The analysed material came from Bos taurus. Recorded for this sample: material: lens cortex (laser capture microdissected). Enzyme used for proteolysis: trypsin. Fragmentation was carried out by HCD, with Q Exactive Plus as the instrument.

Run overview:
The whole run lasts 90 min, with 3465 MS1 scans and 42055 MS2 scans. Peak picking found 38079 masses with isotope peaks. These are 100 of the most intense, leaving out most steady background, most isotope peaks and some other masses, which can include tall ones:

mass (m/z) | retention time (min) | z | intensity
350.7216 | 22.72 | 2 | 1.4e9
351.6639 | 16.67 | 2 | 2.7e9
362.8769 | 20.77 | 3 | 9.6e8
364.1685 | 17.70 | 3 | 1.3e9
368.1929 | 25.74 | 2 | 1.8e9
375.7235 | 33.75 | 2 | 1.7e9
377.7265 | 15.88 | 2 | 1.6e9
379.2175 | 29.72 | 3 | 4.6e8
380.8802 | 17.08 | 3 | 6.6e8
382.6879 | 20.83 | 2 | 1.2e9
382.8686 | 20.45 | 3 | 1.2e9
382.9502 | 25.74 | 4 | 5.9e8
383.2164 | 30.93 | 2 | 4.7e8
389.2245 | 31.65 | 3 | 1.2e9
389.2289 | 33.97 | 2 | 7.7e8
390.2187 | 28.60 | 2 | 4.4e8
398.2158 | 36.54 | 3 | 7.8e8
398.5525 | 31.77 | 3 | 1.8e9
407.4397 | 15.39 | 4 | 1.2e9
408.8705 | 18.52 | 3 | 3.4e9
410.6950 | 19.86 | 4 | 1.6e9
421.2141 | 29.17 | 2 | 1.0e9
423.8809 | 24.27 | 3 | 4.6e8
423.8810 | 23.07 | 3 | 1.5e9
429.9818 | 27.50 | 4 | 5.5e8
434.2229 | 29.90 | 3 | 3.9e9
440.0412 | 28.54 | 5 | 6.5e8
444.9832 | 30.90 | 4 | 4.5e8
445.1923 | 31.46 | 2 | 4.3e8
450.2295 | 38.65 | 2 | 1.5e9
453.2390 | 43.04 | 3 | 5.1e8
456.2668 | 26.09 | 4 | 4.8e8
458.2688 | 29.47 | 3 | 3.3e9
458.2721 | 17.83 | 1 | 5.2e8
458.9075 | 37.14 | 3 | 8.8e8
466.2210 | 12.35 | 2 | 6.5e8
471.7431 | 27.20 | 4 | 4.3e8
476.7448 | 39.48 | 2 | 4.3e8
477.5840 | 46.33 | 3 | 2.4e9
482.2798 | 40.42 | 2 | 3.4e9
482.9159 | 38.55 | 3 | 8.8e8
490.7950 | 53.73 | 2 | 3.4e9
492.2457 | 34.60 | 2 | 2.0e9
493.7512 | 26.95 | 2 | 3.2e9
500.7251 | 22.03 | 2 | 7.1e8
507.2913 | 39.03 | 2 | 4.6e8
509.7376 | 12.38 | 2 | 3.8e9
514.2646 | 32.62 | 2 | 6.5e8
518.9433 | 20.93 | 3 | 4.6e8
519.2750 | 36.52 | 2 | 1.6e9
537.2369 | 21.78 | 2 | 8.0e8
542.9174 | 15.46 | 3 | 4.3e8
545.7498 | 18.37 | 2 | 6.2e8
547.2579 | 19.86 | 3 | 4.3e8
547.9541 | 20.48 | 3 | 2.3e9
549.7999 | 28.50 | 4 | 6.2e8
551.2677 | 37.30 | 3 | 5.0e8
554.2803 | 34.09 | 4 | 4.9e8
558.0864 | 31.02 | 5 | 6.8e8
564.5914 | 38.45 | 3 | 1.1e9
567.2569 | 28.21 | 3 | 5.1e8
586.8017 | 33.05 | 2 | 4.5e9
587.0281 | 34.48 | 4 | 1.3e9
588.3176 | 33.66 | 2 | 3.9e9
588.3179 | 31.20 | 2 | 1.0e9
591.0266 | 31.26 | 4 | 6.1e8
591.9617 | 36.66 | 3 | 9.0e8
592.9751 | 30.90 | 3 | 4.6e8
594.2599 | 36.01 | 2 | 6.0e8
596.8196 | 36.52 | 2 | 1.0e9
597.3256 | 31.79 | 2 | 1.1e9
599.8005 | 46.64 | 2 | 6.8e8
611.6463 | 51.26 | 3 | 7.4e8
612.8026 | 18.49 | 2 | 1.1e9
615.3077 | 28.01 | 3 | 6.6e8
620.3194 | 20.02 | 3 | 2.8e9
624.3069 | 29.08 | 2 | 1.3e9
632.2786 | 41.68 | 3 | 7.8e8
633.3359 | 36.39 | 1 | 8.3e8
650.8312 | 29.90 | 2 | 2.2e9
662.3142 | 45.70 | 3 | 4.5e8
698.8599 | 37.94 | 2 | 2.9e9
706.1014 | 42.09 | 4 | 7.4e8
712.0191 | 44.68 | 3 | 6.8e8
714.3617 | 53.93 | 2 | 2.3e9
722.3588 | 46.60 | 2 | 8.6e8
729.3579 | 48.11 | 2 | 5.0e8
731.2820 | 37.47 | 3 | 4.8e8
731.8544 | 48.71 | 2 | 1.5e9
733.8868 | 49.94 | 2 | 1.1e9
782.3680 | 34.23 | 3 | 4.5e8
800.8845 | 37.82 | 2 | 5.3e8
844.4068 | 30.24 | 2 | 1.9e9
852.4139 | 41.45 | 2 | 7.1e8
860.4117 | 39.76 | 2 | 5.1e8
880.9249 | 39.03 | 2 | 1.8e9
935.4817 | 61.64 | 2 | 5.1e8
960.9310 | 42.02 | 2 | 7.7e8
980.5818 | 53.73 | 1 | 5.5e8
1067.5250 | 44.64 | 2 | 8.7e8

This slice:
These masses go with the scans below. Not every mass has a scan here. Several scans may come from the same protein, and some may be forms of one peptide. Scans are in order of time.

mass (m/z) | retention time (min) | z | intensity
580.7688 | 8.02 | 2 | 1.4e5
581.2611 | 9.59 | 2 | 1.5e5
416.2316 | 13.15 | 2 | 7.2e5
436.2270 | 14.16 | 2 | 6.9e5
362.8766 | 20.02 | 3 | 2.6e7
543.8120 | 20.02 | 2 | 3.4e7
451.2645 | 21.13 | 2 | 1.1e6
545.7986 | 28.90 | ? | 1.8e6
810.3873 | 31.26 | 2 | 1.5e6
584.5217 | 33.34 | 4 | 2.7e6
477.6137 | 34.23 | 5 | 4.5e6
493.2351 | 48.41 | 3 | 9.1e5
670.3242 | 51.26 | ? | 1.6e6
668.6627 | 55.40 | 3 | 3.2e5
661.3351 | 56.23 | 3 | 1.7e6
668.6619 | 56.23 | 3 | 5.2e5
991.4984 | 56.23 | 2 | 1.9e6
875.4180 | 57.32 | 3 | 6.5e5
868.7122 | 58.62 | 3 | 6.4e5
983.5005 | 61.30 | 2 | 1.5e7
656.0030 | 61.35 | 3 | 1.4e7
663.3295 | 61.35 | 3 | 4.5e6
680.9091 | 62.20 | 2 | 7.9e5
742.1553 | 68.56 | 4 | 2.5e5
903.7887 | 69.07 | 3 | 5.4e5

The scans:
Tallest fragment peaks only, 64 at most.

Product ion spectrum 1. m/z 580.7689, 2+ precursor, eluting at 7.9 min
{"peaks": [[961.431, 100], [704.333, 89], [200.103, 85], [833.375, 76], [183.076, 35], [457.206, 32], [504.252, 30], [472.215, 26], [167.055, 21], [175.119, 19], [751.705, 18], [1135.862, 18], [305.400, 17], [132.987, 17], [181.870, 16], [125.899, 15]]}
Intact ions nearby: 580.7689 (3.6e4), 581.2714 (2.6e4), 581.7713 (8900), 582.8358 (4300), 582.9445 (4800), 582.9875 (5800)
Best candidate: AQQEAENSQR - almost certain, 99%
From: Tubulin-folding cofactor B (TBCB, Q5E951)
Peak identities: 175.119 y1 | 504.252 y4 | 704.333 y6 | 833.375 y7 | 961.431 y8 | 200.103 b2 | 457.206 b4 | 472.215 y8-H2O++ | 183.076 b2-NH3

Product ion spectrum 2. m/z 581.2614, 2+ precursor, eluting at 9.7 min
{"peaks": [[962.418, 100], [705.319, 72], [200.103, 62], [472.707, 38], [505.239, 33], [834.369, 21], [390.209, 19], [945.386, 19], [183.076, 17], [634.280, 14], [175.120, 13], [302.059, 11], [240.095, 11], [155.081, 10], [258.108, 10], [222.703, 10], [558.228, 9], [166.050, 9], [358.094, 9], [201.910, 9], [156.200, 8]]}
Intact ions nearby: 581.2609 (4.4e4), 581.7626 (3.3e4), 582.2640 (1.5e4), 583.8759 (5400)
Relative to scan 1, the neutral mass is about 0.98 Da heavier. The peaks in common include that scan's b2 and y1. Shifted by that mass: scan 1's y4 to 505.239, y6 to 705.319, y7 to 834.369, y8 to 962.418.
Best candidate: AQQEAEN[+0.9840]SQR - highly likely, 95%
From: Tubulin-folding cofactor B (TBCB, Q5E951)
Peak identities: 175.120 y1 | 390.209 y3 | 505.239 y4 | 634.280 y5 | 705.319 y6 | 834.369 y7 | 962.418 y8 | 200.103 b2 | 945.386 y8-NH3 | 472.707 y8-H2O++ | 183.076 b2-NH3 | 258.108 int QE

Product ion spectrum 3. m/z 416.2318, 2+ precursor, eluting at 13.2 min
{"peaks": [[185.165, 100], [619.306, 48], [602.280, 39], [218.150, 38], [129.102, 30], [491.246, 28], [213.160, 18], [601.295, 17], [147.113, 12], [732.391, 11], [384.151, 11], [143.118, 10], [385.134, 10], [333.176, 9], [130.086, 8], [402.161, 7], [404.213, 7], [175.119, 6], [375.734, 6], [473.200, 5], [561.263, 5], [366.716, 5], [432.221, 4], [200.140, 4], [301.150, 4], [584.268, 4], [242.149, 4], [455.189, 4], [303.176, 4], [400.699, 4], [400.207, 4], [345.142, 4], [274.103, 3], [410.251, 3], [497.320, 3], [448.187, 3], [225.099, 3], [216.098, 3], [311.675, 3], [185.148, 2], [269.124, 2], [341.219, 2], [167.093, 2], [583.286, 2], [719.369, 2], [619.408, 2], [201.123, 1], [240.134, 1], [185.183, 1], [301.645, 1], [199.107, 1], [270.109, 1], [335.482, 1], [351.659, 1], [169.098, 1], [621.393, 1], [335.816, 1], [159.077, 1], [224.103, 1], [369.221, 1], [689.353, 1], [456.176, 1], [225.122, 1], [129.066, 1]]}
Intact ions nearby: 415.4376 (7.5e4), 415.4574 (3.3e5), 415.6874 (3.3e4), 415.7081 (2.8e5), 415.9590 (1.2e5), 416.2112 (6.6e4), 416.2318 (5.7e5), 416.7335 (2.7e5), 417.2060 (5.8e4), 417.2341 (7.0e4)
Best candidate: VIQSADAK - almost certain, 99%
From: Importin 5 (IPO5, A0ABI0P597)
Peak identities: 147.113 y1 | 218.150 y2 | 333.176 y3 | 404.213 y4 | 491.246 y5 | 619.306 y6 | 732.391 y7 | 213.160 b2 | 341.219 b3 | 129.102 y1-H2O | 130.086 y1-NH3 | 200.140 y2-H2O | 201.123 y2-NH3 | 601.295 y6-H2O | 602.280 y6-NH3 | 301.150 y6-H2O++ | 301.645 y6-NH3++ | 185.165 a2 | 159.077 int SA | 216.098 int QS | 242.149 int IQ | 274.103 int SAD | 345.142 int SADA | 402.161 int QSAD

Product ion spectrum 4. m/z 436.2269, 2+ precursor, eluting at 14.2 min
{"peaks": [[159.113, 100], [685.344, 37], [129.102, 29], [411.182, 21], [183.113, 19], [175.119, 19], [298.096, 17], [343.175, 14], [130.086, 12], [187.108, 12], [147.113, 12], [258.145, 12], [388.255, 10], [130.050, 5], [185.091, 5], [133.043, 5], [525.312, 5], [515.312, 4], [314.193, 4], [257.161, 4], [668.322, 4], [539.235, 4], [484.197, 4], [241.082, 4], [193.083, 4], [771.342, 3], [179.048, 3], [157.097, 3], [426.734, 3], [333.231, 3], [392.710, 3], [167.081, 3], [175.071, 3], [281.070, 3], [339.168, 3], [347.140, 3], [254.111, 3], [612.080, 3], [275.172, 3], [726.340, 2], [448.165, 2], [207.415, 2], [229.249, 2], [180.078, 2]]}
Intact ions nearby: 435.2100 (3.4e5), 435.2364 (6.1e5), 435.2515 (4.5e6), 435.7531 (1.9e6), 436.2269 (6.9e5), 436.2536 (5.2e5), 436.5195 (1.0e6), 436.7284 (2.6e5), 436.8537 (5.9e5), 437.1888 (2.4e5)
Best candidate: SVC[+57.0215]HLQK - almost certain, 99%
From: Annexin A2 (ANXA2, P04272)
Peak identities: 147.113 y1 | 275.172 y2 | 388.255 y3 | 525.312 y4 | 685.344 y5 | 343.175 y5++ | 392.710 y6++ | 187.108 b2 | 347.140 b3 | 484.197 b4 | 129.102 y1-H2O | 130.086 y1-NH3 | 257.161 y2-H2O | 258.145 y2-NH3 | 668.322 y5-NH3 | 159.113 a2 | 298.096 int C[+57.0215]H | 411.182 int C[+57.0215]HL | 539.235 int C[+57.0215]HLQ | 133.043 Imm-C(cam)

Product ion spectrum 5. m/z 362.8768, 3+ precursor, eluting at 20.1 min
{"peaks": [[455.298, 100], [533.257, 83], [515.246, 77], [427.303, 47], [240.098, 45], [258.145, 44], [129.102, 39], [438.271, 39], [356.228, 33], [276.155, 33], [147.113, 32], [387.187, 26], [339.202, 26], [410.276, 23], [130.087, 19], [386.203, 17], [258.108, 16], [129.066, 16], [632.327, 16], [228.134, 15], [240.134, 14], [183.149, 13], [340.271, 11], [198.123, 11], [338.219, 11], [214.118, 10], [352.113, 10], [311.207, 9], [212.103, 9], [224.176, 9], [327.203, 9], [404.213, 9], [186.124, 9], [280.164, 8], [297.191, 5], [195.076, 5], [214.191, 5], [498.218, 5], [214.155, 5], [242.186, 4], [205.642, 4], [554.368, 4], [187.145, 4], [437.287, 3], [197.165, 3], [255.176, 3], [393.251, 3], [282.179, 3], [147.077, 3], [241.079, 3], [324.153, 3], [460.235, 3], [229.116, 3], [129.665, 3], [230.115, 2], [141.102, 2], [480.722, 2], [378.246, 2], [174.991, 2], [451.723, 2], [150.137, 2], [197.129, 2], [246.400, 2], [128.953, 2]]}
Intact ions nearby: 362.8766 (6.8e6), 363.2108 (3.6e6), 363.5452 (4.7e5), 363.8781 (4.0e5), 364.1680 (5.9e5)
Best candidate: KLNVVEQEK - almost certain, 99%
From: Alpha-enolase (ENO1, Q9XSJ4)
Peak identities: 147.113 y1 | 276.155 y2 | 404.213 y3 | 533.257 y4 | 632.327 y5 | 242.186 b2 | 356.228 b3 | 455.298 b4 | 554.368 b5 | 129.102 y1-H2O | 130.087 y1-NH3 | 258.145 y2-H2O | 386.203 y3-H2O | 387.187 y3-NH3 | 515.246 y4-H2O | 224.176 b2-H2O | 338.219 b3-H2O | 339.202 b3-NH3 | 437.287 b4-H2O | 438.271 b4-NH3 | 214.191 a2 | 427.303 a4 | 186.124 int NV-CO | 214.118 int NV | 228.134 int LN | 229.116 int VE | 230.115 int EQ-CO | 240.098 int EQ-H2O | 258.108 int EQ | 327.203 int LNV

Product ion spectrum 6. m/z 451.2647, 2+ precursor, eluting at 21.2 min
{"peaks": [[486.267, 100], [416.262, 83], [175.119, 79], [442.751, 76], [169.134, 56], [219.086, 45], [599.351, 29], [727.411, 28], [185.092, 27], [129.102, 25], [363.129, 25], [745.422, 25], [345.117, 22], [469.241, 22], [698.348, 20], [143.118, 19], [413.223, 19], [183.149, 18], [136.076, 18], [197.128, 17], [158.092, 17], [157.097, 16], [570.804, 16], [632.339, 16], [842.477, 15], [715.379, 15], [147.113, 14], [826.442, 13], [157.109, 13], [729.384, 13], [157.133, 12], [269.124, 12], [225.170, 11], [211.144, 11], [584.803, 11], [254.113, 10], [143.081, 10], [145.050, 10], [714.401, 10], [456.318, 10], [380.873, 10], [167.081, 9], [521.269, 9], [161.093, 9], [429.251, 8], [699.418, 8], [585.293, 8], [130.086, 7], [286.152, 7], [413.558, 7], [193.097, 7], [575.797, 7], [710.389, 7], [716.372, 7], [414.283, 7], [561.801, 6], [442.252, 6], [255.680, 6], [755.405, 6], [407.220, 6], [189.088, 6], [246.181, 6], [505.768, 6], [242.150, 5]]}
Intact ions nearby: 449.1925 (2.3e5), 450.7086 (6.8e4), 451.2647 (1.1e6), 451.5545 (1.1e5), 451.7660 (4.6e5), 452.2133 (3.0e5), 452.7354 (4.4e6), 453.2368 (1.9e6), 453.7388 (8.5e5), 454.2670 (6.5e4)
Best candidate: RLTDLQR - almost certain, 98%
From: Filamin C (FLNC, A0A3Q1M304)
Peak identities: 175.119 y1 | 416.262 y3 | 632.339 y5 | 745.422 y6 | 486.267 b4 | 599.351 b5 | 727.411 b6 | 157.109 y1-H2O | 158.092 y1-NH3 | 286.152 y2-NH3 | 469.241 b4-NH3 | 710.389 b6-NH3 | 699.418 a6 | 442.751 parent-NH3++ | 242.150 int LQ

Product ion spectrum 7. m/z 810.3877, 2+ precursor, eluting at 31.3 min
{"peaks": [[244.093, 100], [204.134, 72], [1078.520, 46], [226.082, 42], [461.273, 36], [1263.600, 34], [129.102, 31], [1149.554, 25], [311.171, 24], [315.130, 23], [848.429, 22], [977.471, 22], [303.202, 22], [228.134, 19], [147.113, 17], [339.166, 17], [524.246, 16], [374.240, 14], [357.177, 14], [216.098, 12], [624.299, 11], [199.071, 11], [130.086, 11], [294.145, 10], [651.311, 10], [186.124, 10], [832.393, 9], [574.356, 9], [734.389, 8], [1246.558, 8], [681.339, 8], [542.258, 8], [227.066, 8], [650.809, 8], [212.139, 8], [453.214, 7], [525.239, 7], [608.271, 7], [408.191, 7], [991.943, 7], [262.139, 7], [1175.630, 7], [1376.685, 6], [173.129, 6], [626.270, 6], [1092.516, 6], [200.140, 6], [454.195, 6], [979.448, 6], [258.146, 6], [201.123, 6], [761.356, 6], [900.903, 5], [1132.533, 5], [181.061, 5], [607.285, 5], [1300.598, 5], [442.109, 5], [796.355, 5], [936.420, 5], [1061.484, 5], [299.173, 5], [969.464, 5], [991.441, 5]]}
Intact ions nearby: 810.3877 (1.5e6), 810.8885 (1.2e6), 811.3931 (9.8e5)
Best candidate: ENINATENC[+57.0215]ISAVGK - almost certain, 99%
From: Importin 5 (IPO5, A0ABI0P597)
Peak identities: 147.113 y1 | 204.134 y2 | 303.202 y3 | 374.240 y4 | 461.273 y5 | 574.356 y6 | 734.389 y7 | 848.429 y8 | 977.471 y9 | 1078.520 y10 | 1149.554 y11 | 1263.600 y12 | 1376.685 y13 | 244.093 b2 | 357.177 b3 | 542.258 b5 | 129.102 y1-H2O | 130.086 y1-NH3 | 186.124 y2-H2O | 1061.484 y10-NH3 | 1132.533 y11-NH3 | 226.082 b2-H2O | 227.066 b2-NH3 | 339.166 b3-H2O | 453.214 b4-H2O | 454.195 b4-NH3 | 524.246 b5-H2O | 216.098 a2 | 173.129 int IS-CO | 200.140 int NI-CO | 201.123 int IS | 228.134 int NI | 258.146 int SAV | 299.173 int INA

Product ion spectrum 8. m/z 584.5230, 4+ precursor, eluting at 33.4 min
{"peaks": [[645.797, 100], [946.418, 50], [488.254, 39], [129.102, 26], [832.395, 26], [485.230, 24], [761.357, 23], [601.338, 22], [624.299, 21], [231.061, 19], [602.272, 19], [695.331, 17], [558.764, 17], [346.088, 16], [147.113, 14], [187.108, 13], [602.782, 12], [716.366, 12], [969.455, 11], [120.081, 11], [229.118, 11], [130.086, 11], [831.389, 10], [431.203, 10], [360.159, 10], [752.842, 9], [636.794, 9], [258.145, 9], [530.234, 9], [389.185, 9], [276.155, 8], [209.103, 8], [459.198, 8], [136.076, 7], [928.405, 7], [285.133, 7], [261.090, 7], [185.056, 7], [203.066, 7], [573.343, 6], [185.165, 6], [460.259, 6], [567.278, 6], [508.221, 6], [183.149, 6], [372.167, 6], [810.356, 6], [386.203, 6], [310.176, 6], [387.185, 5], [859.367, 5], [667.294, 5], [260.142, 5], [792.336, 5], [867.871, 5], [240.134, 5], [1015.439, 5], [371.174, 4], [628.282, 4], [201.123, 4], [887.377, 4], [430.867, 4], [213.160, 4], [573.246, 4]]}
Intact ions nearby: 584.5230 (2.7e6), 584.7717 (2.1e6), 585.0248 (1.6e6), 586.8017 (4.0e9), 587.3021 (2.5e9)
Best candidate: KMEVIDDDVSSFHAHGYQEK - more likely than not, 75%
Peak identities: 147.113 y1 | 276.155 y2 | 567.278 y4 | 624.299 y5 | 761.357 y6 | 832.395 y7 | 969.455 y8 | 485.230 y8++ | 558.764 y9++ | 645.797 y11++ | 430.867 y11+++ | 695.331 y12++ | 752.842 y13++ | 810.356 y14++ | 867.871 y15++ | 260.142 b2 | 389.185 b3 | 488.254 b4 | 601.338 b5 | 716.366 b6 | 831.389 b7 | 946.418 b8 | 129.102 y1-H2O | 130.086 y1-NH3 | 258.145 y2-H2O | 386.203 y3-H2O | 387.185 y3-NH3 | 636.794 y11-H2O++ | 371.174 b3-H2O | 928.405 b8-H2O | 460.259 a4 | 573.343 a5 | 185.165 int VI-CO | 187.108 int VS | 201.123 int EV-CO | 203.066 int DD-CO | 209.103 int HA | 213.160 int VI | 229.118 int EV | 231.061 int DD | 261.090 int ME | 285.133 int FH | 346.088 int DDD | 360.159 int MEV | 372.167 int SFH | 459.198 int SSFH | 120.081 Imm-F | 136.076 Imm-Y

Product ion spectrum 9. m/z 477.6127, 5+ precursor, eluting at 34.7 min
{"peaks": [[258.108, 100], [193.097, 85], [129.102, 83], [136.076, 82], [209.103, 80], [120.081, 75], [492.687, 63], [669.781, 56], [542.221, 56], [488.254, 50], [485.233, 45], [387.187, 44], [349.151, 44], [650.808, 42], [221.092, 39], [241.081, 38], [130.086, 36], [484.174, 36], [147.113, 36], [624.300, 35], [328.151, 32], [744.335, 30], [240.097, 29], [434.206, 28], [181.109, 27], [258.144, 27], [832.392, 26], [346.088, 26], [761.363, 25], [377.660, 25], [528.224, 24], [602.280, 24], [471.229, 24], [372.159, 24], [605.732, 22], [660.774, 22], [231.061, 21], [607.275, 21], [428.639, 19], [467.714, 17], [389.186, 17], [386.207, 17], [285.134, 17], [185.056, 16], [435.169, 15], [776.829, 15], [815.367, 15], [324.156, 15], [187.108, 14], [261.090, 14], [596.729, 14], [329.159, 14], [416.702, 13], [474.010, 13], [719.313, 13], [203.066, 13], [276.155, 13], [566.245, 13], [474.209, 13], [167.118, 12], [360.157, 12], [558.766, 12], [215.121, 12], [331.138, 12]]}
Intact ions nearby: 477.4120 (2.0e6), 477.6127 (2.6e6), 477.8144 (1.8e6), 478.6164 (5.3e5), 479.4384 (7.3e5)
Best candidate: unassigned

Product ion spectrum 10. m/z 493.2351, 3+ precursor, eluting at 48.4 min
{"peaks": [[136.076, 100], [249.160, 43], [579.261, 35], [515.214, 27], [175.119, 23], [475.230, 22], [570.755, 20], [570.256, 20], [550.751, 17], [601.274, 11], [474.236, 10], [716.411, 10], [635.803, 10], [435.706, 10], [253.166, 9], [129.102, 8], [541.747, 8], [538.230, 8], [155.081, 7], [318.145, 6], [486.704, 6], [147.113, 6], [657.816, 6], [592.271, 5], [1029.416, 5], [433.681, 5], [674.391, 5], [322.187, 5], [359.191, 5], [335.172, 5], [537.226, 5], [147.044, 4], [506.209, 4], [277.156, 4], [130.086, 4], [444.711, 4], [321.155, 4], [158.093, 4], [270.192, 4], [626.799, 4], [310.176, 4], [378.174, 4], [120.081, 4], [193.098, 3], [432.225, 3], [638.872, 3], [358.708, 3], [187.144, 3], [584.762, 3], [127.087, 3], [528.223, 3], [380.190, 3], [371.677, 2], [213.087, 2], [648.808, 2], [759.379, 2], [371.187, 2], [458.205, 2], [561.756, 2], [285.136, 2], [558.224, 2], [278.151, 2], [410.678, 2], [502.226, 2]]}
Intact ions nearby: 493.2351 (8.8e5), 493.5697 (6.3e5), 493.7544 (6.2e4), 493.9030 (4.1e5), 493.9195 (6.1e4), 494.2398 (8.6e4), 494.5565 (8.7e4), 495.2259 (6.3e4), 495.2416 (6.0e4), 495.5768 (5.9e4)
Best candidate: unassigned

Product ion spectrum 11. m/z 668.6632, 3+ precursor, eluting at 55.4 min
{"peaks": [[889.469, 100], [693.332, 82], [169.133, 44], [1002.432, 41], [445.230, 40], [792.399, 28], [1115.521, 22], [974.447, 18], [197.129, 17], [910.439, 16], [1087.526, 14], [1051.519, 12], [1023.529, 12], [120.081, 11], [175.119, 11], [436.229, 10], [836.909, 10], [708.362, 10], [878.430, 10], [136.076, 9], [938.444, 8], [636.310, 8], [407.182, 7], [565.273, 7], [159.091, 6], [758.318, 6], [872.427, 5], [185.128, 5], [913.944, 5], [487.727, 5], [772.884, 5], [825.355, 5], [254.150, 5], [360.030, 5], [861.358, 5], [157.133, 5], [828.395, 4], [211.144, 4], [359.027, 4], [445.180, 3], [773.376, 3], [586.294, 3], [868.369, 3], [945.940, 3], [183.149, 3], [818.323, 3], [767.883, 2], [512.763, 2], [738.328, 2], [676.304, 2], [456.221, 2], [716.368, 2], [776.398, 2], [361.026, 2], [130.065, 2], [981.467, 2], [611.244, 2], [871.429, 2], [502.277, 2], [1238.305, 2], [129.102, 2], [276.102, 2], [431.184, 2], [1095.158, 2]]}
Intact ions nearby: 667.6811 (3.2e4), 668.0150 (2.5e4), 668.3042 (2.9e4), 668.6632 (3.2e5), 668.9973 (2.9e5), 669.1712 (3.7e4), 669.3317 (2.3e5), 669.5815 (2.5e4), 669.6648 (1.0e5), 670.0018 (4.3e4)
Best candidate: LAM[+15.9949]QEFMILPVGAENFR and a sodium ion in place of a proton (+21.982 Da), position not fixed by the fragments - highly likely, 90%
From: Alpha-enolase (ENO1, Q9XSJ4)
Peak identities: 175.119 y1 | 436.229 y3 | 565.273 y4 | 636.310 y5 | 693.332 y6 | 792.399 y7 | 445.230 y8++ | 772.884 y13++ | 836.909 y14++ | 910.439 y15++ | 945.940 y16++ | 185.128 b2 | 611.244 b5 | 758.318 b6 | 1002.432 b8 | 1115.521 b9 | 676.304 y6-NH3 | 871.429 y8-H2O | 872.427 y8-NH3 | 828.395 y14-NH3++ | 878.430 y15-CH4SO++ | 913.944 y16-CH4SO++ | 825.355 b7-CH4SO | 938.444 b8-CH4SO | 1051.519 b9-CH4SO | 157.133 a2 | 974.447 a8 | 1087.526 a9 | 169.133 int PV-CO | 183.149 int LP-CO | 197.129 int PV | 211.144 int LP | 254.150 int PVG | 276.102 int M[+15.9949]Q | 120.081 Imm-F

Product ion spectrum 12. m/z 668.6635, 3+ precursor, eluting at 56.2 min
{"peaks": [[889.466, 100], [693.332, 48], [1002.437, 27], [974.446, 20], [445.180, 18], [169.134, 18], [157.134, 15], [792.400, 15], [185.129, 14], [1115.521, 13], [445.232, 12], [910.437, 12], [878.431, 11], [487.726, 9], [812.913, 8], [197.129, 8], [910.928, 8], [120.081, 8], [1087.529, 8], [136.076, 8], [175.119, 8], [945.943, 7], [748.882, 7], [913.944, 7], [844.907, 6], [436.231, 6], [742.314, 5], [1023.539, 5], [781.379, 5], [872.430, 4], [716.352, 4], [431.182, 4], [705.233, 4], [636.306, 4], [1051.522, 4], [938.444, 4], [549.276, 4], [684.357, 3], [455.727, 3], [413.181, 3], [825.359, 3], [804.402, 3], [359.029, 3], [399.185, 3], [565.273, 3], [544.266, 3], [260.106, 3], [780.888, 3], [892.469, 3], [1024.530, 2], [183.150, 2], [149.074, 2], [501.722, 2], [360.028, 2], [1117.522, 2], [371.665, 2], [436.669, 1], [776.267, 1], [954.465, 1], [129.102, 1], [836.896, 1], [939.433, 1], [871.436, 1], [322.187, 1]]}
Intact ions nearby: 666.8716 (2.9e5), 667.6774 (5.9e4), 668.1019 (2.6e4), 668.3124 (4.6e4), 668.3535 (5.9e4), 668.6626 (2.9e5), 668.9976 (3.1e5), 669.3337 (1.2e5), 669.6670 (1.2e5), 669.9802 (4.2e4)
Same precursor as scan 11. A modification may sit on another residue here, which would move the fragments between the two sites. Shared peaks include that scan's y3, y4, y5, y6, y7, y8++, y15++ and y16++.
Best candidate: LAMQEFM[+15.9949]ILPVGAENFR with a sodium ion in place of a proton (+21.982 Da); the site is not settled - highly likely, 90%
From: Alpha-enolase (ENO1, Q9XSJ4)
Peak identities: 175.119 y1 | 322.187 y2 | 436.231 y3 | 565.273 y4 | 636.306 y5 | 693.332 y6 | 792.400 y7 | 889.466 y8 | 445.232 y8++ | 780.888 y13++ | 844.907 y14++ | 910.437 y15++ | 945.943 y16++ | 185.129 b2 | 742.314 b6 | 1002.437 b8 | 1115.521 b9 | 871.436 y8-H2O | 872.430 y8-NH3 | 748.882 y13-CH4SO++ | 812.913 y14-CH4SO++ | 878.431 y15-CH4SO++ | 913.944 y16-CH4SO++ | 825.359 b7-CH4SO | 938.444 b8-CH4SO | 1051.522 b9-CH4SO | 157.134 a2 | 974.446 a8 | 1087.529 a9 | 169.134 int PV-CO | 197.129 int PV | 260.106 int MQ | 120.081 Imm-F

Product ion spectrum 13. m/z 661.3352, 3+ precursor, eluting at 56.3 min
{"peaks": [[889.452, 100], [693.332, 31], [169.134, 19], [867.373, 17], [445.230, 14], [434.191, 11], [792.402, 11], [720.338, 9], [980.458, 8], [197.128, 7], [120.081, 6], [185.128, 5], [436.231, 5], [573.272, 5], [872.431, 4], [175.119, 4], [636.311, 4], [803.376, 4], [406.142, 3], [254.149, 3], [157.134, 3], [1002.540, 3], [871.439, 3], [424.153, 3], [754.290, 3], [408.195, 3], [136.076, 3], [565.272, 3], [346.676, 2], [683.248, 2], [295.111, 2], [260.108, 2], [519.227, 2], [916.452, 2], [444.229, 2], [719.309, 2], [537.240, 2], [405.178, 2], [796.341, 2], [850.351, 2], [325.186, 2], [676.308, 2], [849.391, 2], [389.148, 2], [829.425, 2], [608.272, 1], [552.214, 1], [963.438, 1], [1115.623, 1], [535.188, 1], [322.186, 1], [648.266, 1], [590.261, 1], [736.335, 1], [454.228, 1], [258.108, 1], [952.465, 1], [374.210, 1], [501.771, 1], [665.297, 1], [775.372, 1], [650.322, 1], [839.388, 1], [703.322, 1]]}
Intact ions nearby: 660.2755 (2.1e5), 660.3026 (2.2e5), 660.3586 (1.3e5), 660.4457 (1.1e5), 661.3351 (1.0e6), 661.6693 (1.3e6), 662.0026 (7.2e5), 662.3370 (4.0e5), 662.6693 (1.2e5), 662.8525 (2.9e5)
Compared with scan 11, this peptide measures about 21.98 Da lighter. Shared peaks include scan 11's b2, y1, y3, y4, y5, y6, y7 and y8++. Shifted by that mass: that scan's b8 to 980.458.
Best candidate: LAMQEFM[+15.9949]ILPVGAENFR - almost certain, 99%
From: Alpha-enolase (ENO1, Q9XSJ4)
Peak identities: 175.119 y1 | 322.186 y2 | 436.231 y3 | 565.272 y4 | 636.311 y5 | 693.332 y6 | 792.402 y7 | 889.452 y8 | 445.230 y8++ | 1002.540 y9 | 501.771 y9++ | 1115.623 y10 | 185.128 b2 | 444.229 b4 | 573.272 b5 | 720.338 b6 | 867.373 b7 | 980.458 b8 | 676.308 y6-NH3 | 775.372 y7-NH3 | 871.439 y8-H2O | 872.431 y8-NH3 | 803.376 b7-CH4SO | 850.351 b7-NH3 | 963.438 b8-NH3 | 157.134 a2 | 952.465 a8 | 169.134 int PV-CO | 197.128 int PV | 254.149 int PVG | 258.108 int QE | 260.108 int MQ | 295.111 int FM[+15.9949] | 325.186 int PVGA | 374.210 int M[+15.9949]IL | 389.148 int MQE | 405.178 int QEF | 406.142 int EFM[+15.9949]-H2O | 408.195 int FM[+15.9949]I | 424.153 int EFM[+15.9949] | 454.228 int PVGAE | 537.240 int EFM[+15.9949]I | 552.214 int QEFM[+15.9949] | 120.081 Imm-F

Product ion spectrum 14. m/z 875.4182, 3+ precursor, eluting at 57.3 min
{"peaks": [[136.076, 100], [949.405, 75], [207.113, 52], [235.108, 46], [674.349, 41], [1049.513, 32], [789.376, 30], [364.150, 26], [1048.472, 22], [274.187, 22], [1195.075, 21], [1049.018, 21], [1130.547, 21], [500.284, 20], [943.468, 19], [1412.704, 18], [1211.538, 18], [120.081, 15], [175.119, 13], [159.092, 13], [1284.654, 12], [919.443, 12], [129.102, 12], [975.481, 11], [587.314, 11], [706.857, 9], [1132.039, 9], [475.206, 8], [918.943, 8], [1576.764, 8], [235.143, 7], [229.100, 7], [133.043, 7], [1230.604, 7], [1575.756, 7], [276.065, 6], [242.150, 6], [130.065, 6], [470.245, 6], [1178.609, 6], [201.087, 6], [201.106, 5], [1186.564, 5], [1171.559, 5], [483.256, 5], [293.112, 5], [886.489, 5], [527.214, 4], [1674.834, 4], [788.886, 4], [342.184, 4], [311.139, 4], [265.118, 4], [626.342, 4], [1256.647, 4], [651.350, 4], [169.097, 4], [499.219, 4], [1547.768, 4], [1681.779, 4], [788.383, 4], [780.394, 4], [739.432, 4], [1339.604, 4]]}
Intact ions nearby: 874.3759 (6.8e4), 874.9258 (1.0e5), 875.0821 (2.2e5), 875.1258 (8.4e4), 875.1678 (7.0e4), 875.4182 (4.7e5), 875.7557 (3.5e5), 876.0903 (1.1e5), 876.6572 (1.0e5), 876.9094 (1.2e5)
Best candidate: YAEYFLRPMLQYVC[+57.0215]DSSPEVR via the M+1 peak - almost certain, 99%
From: Importin 5 (IPO5, A0ABI0P597)
Peak identities: 175.119 y1 | 274.187 y2 | 500.284 y4 | 587.314 y5 | 674.349 y6 | 789.376 y7 | 949.405 y8 | 475.206 y8++ | 1048.472 y9 | 1211.538 y10 | 1339.604 y11 | 918.943 y15++ | 975.481 y16++ | 1049.018 y17++ | 1130.547 y18++ | 1195.075 y19++ | 235.108 b2 | 364.150 b3 | 527.214 b4 | 943.468 b7 | 1171.559 b9 | 1284.654 b10 | 1412.704 b11 | 706.857 b11++ | 1575.756 b12 | 788.383 b12++ | 1674.834 b13 | 483.256 y4-NH3 | 1186.564 y19-NH3++ | 207.113 a2 | 499.219 a4 | 1256.647 a10 | 1547.768 a12 | 201.087 int AE | 201.106 int PM-CO | 229.100 int PM | 242.150 int LQ | 265.118 int EY-CO | 276.065 int C[+57.0215]D | 293.112 int EY | 311.139 int YF | 342.184 int PML | 470.245 int PMLQ | 120.081 Imm-F | 133.043 Imm-C(cam) | 136.076 Imm-Y | 788.886 b12++ iso1 | 919.443 y15++ iso1 | 1049.513 y17++ iso1 | 1576.764 b12 iso1

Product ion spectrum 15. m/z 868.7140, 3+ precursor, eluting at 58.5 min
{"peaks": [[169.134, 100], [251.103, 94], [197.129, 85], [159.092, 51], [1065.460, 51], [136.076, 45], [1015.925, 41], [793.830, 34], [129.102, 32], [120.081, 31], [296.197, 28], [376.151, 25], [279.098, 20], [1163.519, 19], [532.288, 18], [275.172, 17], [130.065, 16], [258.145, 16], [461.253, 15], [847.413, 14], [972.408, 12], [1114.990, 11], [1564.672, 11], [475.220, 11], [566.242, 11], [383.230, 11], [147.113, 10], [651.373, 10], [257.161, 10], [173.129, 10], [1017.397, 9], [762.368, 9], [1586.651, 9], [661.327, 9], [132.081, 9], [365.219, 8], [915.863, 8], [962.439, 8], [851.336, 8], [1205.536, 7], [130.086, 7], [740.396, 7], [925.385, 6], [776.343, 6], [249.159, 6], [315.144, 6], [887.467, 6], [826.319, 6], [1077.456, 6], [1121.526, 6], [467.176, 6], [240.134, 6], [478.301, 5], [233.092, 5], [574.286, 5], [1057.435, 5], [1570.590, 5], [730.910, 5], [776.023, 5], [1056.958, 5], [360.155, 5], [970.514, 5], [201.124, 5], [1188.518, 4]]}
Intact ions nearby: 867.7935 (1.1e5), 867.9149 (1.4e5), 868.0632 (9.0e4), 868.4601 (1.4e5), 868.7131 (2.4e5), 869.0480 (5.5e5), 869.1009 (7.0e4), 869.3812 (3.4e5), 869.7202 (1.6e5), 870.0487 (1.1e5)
Best candidate: DYPVVSIEDPFDQDDWEAWQK and a sodium ion in place of a proton (+21.982 Da), position not fixed by the fragments - highly likely, 90%
From: Alpha-enolase (ENO1, Q9XSJ4)
Peak identities: 147.113 y1 | 275.172 y2 | 461.253 y3 | 532.288 y4 | 847.413 y6 | 962.439 y7 | 1077.456 y8 | 1205.536 y9 | 1586.651 y12 | 793.830 y12++ | 851.336 y13++ | 915.863 y14++ | 972.408 y15++ | 1015.925 y16++ | 1065.460 y17++ | 1114.990 y18++ | 1163.519 y19++ | 279.098 b2 | 376.151 b3 | 475.220 b4 | 574.286 b5 | 661.327 b6 | 129.102 y1-H2O | 130.086 y1-NH3 | 257.161 y2-H2O | 258.145 y2-NH3 | 251.103 a2 | 169.134 int PV-CO | 173.129 int SI-CO | 197.129 int PV | 201.124 int SI | 296.197 int PVV | 315.144 int WQ | 360.155 int DPF | 383.230 int PVVS | 120.081 Imm-F | 136.076 Imm-Y | 159.092 Imm-W

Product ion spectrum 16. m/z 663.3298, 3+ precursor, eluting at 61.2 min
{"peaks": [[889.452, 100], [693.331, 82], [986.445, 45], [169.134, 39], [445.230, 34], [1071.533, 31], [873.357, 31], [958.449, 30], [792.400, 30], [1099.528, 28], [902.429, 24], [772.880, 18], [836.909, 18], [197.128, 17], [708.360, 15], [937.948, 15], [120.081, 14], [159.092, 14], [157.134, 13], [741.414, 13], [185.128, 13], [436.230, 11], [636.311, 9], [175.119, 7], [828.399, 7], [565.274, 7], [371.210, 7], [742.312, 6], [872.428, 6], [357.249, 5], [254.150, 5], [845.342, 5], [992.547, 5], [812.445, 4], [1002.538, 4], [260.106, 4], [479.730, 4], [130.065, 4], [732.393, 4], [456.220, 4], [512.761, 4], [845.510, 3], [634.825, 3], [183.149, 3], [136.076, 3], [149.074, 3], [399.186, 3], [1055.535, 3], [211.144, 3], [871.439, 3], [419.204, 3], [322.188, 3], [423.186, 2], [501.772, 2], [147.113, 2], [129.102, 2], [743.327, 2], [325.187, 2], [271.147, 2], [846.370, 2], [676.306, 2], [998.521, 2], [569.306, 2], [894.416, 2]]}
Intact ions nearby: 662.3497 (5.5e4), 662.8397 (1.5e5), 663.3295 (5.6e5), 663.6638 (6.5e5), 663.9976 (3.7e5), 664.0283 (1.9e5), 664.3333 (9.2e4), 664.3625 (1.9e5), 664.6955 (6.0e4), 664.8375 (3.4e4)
Best candidate: none found

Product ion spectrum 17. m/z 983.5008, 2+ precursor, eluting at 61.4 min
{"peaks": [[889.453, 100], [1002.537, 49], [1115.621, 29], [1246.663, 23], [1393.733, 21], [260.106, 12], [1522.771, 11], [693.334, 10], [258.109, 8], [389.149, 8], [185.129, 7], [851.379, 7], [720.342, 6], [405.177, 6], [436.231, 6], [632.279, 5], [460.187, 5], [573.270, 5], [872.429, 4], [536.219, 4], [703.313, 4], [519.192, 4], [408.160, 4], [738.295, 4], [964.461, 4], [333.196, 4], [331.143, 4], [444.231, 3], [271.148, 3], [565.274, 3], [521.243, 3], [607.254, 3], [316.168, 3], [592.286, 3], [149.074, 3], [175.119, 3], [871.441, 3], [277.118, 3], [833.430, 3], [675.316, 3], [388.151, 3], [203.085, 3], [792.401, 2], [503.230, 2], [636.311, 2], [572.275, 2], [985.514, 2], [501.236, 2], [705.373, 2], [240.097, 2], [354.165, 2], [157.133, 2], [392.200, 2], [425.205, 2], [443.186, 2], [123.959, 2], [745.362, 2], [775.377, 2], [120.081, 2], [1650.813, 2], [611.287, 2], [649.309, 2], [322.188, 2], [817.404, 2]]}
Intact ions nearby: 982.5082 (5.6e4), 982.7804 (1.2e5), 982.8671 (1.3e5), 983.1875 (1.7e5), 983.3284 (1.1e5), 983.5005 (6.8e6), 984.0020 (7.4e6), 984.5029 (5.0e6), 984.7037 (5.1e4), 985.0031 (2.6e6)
Compared with scan 13, this peptide measures about 16.00 Da lighter. The peaks in common include scan 13's y3, y4, y5, y6, y7, y8, y9 and y10. Shifted by that mass: that scan's b7 to 851.379, b8 to 964.461.
Best candidate: LAMQEFMILPVGAENFR - almost certain, 99%
From: Alpha-enolase (ENO1, Q9XSJ4)
Peak identities: 175.119 y1 | 322.188 y2 | 436.231 y3 | 565.274 y4 | 636.311 y5 | 693.334 y6 | 792.401 y7 | 889.453 y8 | 1002.537 y9 | 1115.621 y10 | 1246.663 y11 | 1393.733 y12 | 1522.771 y13 | 185.129 b2 | 316.168 b3 | 444.231 b4 | 573.270 b5 | 720.342 b6 | 851.379 b7 | 964.461 b8 | 675.316 y6-H2O | 775.377 y7-NH3 | 871.441 y8-H2O | 872.429 y8-NH3 | 985.514 y9-NH3 | 817.404 y14-NH3++ | 703.313 b6-NH3 | 157.133 a2 | 203.085 int AM | 240.097 int QE-H2O | 258.109 int QE | 260.106 int MQ | 277.118 int EF | 331.143 int AMQ | 389.149 int MQE | 392.200 int FMI | 405.177 int QEF | 408.160 int EFM | 460.187 int AMQE | 521.243 int EFMI | 536.219 int MQEF | 120.081 Imm-F

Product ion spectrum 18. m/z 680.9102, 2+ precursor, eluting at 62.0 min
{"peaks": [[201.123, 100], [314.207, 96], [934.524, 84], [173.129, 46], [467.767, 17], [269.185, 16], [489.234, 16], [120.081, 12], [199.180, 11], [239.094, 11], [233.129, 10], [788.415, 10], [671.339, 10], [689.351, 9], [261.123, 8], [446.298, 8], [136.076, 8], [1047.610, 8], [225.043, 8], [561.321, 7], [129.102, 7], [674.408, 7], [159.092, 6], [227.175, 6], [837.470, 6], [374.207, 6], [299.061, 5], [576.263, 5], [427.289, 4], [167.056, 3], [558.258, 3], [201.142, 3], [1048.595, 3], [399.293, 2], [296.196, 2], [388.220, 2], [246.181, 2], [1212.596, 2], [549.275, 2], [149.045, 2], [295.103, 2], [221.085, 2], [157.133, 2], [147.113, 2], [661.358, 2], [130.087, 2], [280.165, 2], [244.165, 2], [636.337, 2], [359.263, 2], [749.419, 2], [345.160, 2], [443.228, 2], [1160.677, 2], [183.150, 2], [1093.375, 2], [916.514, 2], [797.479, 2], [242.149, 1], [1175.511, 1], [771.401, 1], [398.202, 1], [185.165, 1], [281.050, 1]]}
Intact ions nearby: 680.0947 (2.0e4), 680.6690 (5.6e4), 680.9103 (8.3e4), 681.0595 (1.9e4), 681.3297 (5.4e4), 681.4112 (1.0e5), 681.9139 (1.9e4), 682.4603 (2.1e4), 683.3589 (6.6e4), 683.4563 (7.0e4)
Best candidate: SLLIPYLDSLVK - almost certain, 99%
From: Importin 5 (IPO5, A0ABI0P597)
Peak identities: 147.113 y1 | 246.181 y2 | 359.263 y3 | 446.298 y4 | 561.321 y5 | 674.408 y6 | 837.470 y7 | 934.524 y8 | 467.767 y8++ | 1047.610 y9 | 1160.677 y10 | 201.123 b2 | 314.207 b3 | 427.289 b4 | 129.102 y1-H2O | 130.087 y1-NH3 | 916.514 y8-H2O | 296.196 b3-H2O | 173.129 a2 | 399.293 a4 | 199.180 int LL-CO | 227.175 int LL | 233.129 int PY-CO | 261.123 int PY | 374.207 int IPY | 489.234 int PYLD | 576.263 int PYLDS | 689.351 int PYLDSL | 136.076 Imm-Y

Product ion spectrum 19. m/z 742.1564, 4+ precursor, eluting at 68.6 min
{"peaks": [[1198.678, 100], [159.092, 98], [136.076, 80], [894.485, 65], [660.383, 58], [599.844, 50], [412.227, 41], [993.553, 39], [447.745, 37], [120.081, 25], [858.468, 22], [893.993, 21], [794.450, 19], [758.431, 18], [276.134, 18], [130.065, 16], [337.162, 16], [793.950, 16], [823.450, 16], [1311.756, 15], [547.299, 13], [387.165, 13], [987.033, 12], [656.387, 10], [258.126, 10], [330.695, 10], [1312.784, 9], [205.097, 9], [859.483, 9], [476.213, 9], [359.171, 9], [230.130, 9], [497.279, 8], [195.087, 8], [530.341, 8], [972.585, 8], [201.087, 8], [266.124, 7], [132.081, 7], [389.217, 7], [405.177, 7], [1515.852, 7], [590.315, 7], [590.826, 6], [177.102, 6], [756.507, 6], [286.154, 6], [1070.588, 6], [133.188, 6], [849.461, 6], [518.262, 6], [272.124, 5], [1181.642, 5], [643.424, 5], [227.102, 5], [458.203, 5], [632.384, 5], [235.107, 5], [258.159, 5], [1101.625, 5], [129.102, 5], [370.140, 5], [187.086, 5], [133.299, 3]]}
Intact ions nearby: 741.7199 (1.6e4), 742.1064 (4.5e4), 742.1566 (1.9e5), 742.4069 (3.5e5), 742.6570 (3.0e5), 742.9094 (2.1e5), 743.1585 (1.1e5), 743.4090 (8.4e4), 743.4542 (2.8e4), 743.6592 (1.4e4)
Best candidate: GHAAPILYAVWAEAGFLPESELLNLRK - almost certain, 99%
From: Transketolase (TKT, Q6B855)
Peak identities: 530.341 y4 | 643.424 y5 | 756.507 y6 | 972.585 y8 | 1101.625 y9 | 1198.678 y10 | 599.844 y10++ | 1311.756 y11 | 656.387 y11++ | 1515.852 y13 | 758.431 y13++ | 793.950 y14++ | 858.468 y15++ | 893.993 y16++ | 987.033 y17++ | 195.087 b2 | 266.124 b3 | 337.162 b4 | 547.299 b6 | 660.383 b7 | 330.695 b7++ | 823.450 b8 | 412.227 b8++ | 894.485 b9 | 447.745 b9++ | 993.553 b10 | 497.279 b10++ | 590.315 b11++ | 129.102 y1-H2O | 1181.642 y10-NH3 | 849.461 y15-H2O++ | 632.384 a7 | 177.102 int GF-CO | 201.087 int AE | 205.097 int GF | 227.102 int PE | 230.130 int WA-CO | 235.107 int YA | 258.126 int WA | 258.159 int VW-CO | 272.124 int AEA | 276.134 int AGF | 286.154 int VW | 387.165 int WAE | 389.217 int AGFL | 405.177 int EAGF | 458.203 int WAEA | 120.081 Imm-F | 136.076 Imm-Y | 159.092 Imm-W | 794.450 y14++ iso1

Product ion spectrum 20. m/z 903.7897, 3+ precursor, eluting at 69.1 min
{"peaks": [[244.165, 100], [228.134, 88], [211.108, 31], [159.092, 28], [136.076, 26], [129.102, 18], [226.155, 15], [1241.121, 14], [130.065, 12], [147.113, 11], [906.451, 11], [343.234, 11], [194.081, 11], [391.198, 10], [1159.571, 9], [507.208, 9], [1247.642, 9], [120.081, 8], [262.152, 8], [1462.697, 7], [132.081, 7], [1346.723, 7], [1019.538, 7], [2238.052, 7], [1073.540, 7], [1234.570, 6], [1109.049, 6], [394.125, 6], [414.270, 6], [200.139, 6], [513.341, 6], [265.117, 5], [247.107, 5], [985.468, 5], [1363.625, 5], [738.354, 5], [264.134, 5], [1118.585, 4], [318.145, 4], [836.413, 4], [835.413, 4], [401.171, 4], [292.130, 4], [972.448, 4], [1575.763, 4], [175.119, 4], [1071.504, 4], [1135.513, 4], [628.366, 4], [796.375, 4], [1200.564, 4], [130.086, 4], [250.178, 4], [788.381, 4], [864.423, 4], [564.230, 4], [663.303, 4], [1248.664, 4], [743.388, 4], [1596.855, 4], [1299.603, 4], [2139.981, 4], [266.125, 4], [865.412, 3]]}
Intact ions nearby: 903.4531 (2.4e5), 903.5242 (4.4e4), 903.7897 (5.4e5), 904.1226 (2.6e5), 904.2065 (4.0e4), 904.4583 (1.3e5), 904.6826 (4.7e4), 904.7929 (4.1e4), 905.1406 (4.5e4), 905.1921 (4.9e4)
Best candidate: VQYTAYEEGAHLVEVLYDDVAVPK via the M+1 peak - almost certain, 99%
From: Filamin C (FLNC, A0A3Q1M304)
Peak identities: 147.113 y1 | 244.165 y2 | 343.234 y3 | 414.270 y4 | 513.341 y5 | 628.366 y6 | 743.388 y7 | 906.451 y8 | 1019.538 y9 | 1247.642 y11 | 1346.723 y12 | 1596.855 y14 | 1073.540 y19++ | 1109.049 y20++ | 1159.571 y21++ | 1241.121 y22++ | 228.134 b2 | 391.198 b3 | 129.102 y1-H2O | 130.086 y1-NH3 | 226.155 y2-H2O | 211.108 b2-NH3 | 836.413 b15-H2O++ | 200.139 a2 | 247.107 int YT-H2O | 264.134 int QY-CO | 265.117 int YT | 266.125 int GAH | 292.130 int QY | 394.125 int YDD | 507.208 int LYDD | 136.076 Imm-Y

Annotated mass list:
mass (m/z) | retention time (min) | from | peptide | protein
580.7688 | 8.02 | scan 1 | AQQEAENSQR | TBCB
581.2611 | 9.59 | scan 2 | AQQEAEN[+0.9840]SQR | TBCB
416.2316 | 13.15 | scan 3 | VIQSADAK | IPO5
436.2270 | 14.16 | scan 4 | SVC[+57.0215]HLQK | ANXA2
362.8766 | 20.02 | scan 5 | KLNVVEQEK | ENO1
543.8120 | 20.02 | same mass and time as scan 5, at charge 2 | KLNVVEQEK | ENO1
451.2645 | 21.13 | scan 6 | RLTDLQR | FLNC
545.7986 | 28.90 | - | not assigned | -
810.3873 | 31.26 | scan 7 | ENINATENC[+57.0215]ISAVGK | IPO5
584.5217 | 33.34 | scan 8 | KMEVIDDDVSSFHAHGYQEK (uncertain) | -
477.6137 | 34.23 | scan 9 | not assigned | -
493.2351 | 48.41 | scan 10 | not assigned | -
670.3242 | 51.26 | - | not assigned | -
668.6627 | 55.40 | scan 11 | LAM[+15.9949]QEFMILPVGAENFR, carrying a sodium ion in place of a proton (+21.982 Da) at an undetermined site | ENO1
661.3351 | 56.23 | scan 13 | LAMQEFM[+15.9949]ILPVGAENFR | ENO1
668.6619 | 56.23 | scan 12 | LAMQEFM[+15.9949]ILPVGAENFR plus a sodium ion in place of a proton (+21.982 Da), site not determined | ENO1
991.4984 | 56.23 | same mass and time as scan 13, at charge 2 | LAMQEFM[+15.9949]ILPVGAENFR | ENO1
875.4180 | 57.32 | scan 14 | YAEYFLRPMLQYVC[+57.0215]DSSPEVR via the M+1 peak | IPO5
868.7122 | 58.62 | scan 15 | DYPVVSIEDPFDQDDWEAWQK + a sodium ion in place of a proton (+21.982 Da) (site open) | ENO1
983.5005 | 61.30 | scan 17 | LAMQEFMILPVGAENFR | ENO1
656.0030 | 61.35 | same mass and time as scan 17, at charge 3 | LAMQEFMILPVGAENFR | ENO1
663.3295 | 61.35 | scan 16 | not assigned | -
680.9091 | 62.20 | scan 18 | SLLIPYLDSLVK | IPO5
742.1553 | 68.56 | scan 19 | GHAAPILYAVWAEAGFLPESELLNLRK | TKT
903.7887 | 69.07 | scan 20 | VQYTAYEEGAHLVEVLYDDVAVPK via the M+1 peak | FLNC

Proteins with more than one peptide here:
- Scans 3, 7, 14 and 18: 4 peptides of Importin 5 (IPO5, A0ABI0P597). These scans cover residues 476-487, 902-922, 954-961 and 964-978 of its 1097 residues.
- Scans 5, 11, 12, 13, 15 and 17: 3 peptides of Alpha-enolase (ENO1, Q9XSJ4). These scans cover residues 81-89, 163-179 and 286-306 of its 434 residues.
- Scans 6 and 20: 2 peptides of Filamin C (FLNC, A0A3Q1M304). These scans cover residues 57-63 and 1337-1360 of its 2726 residues.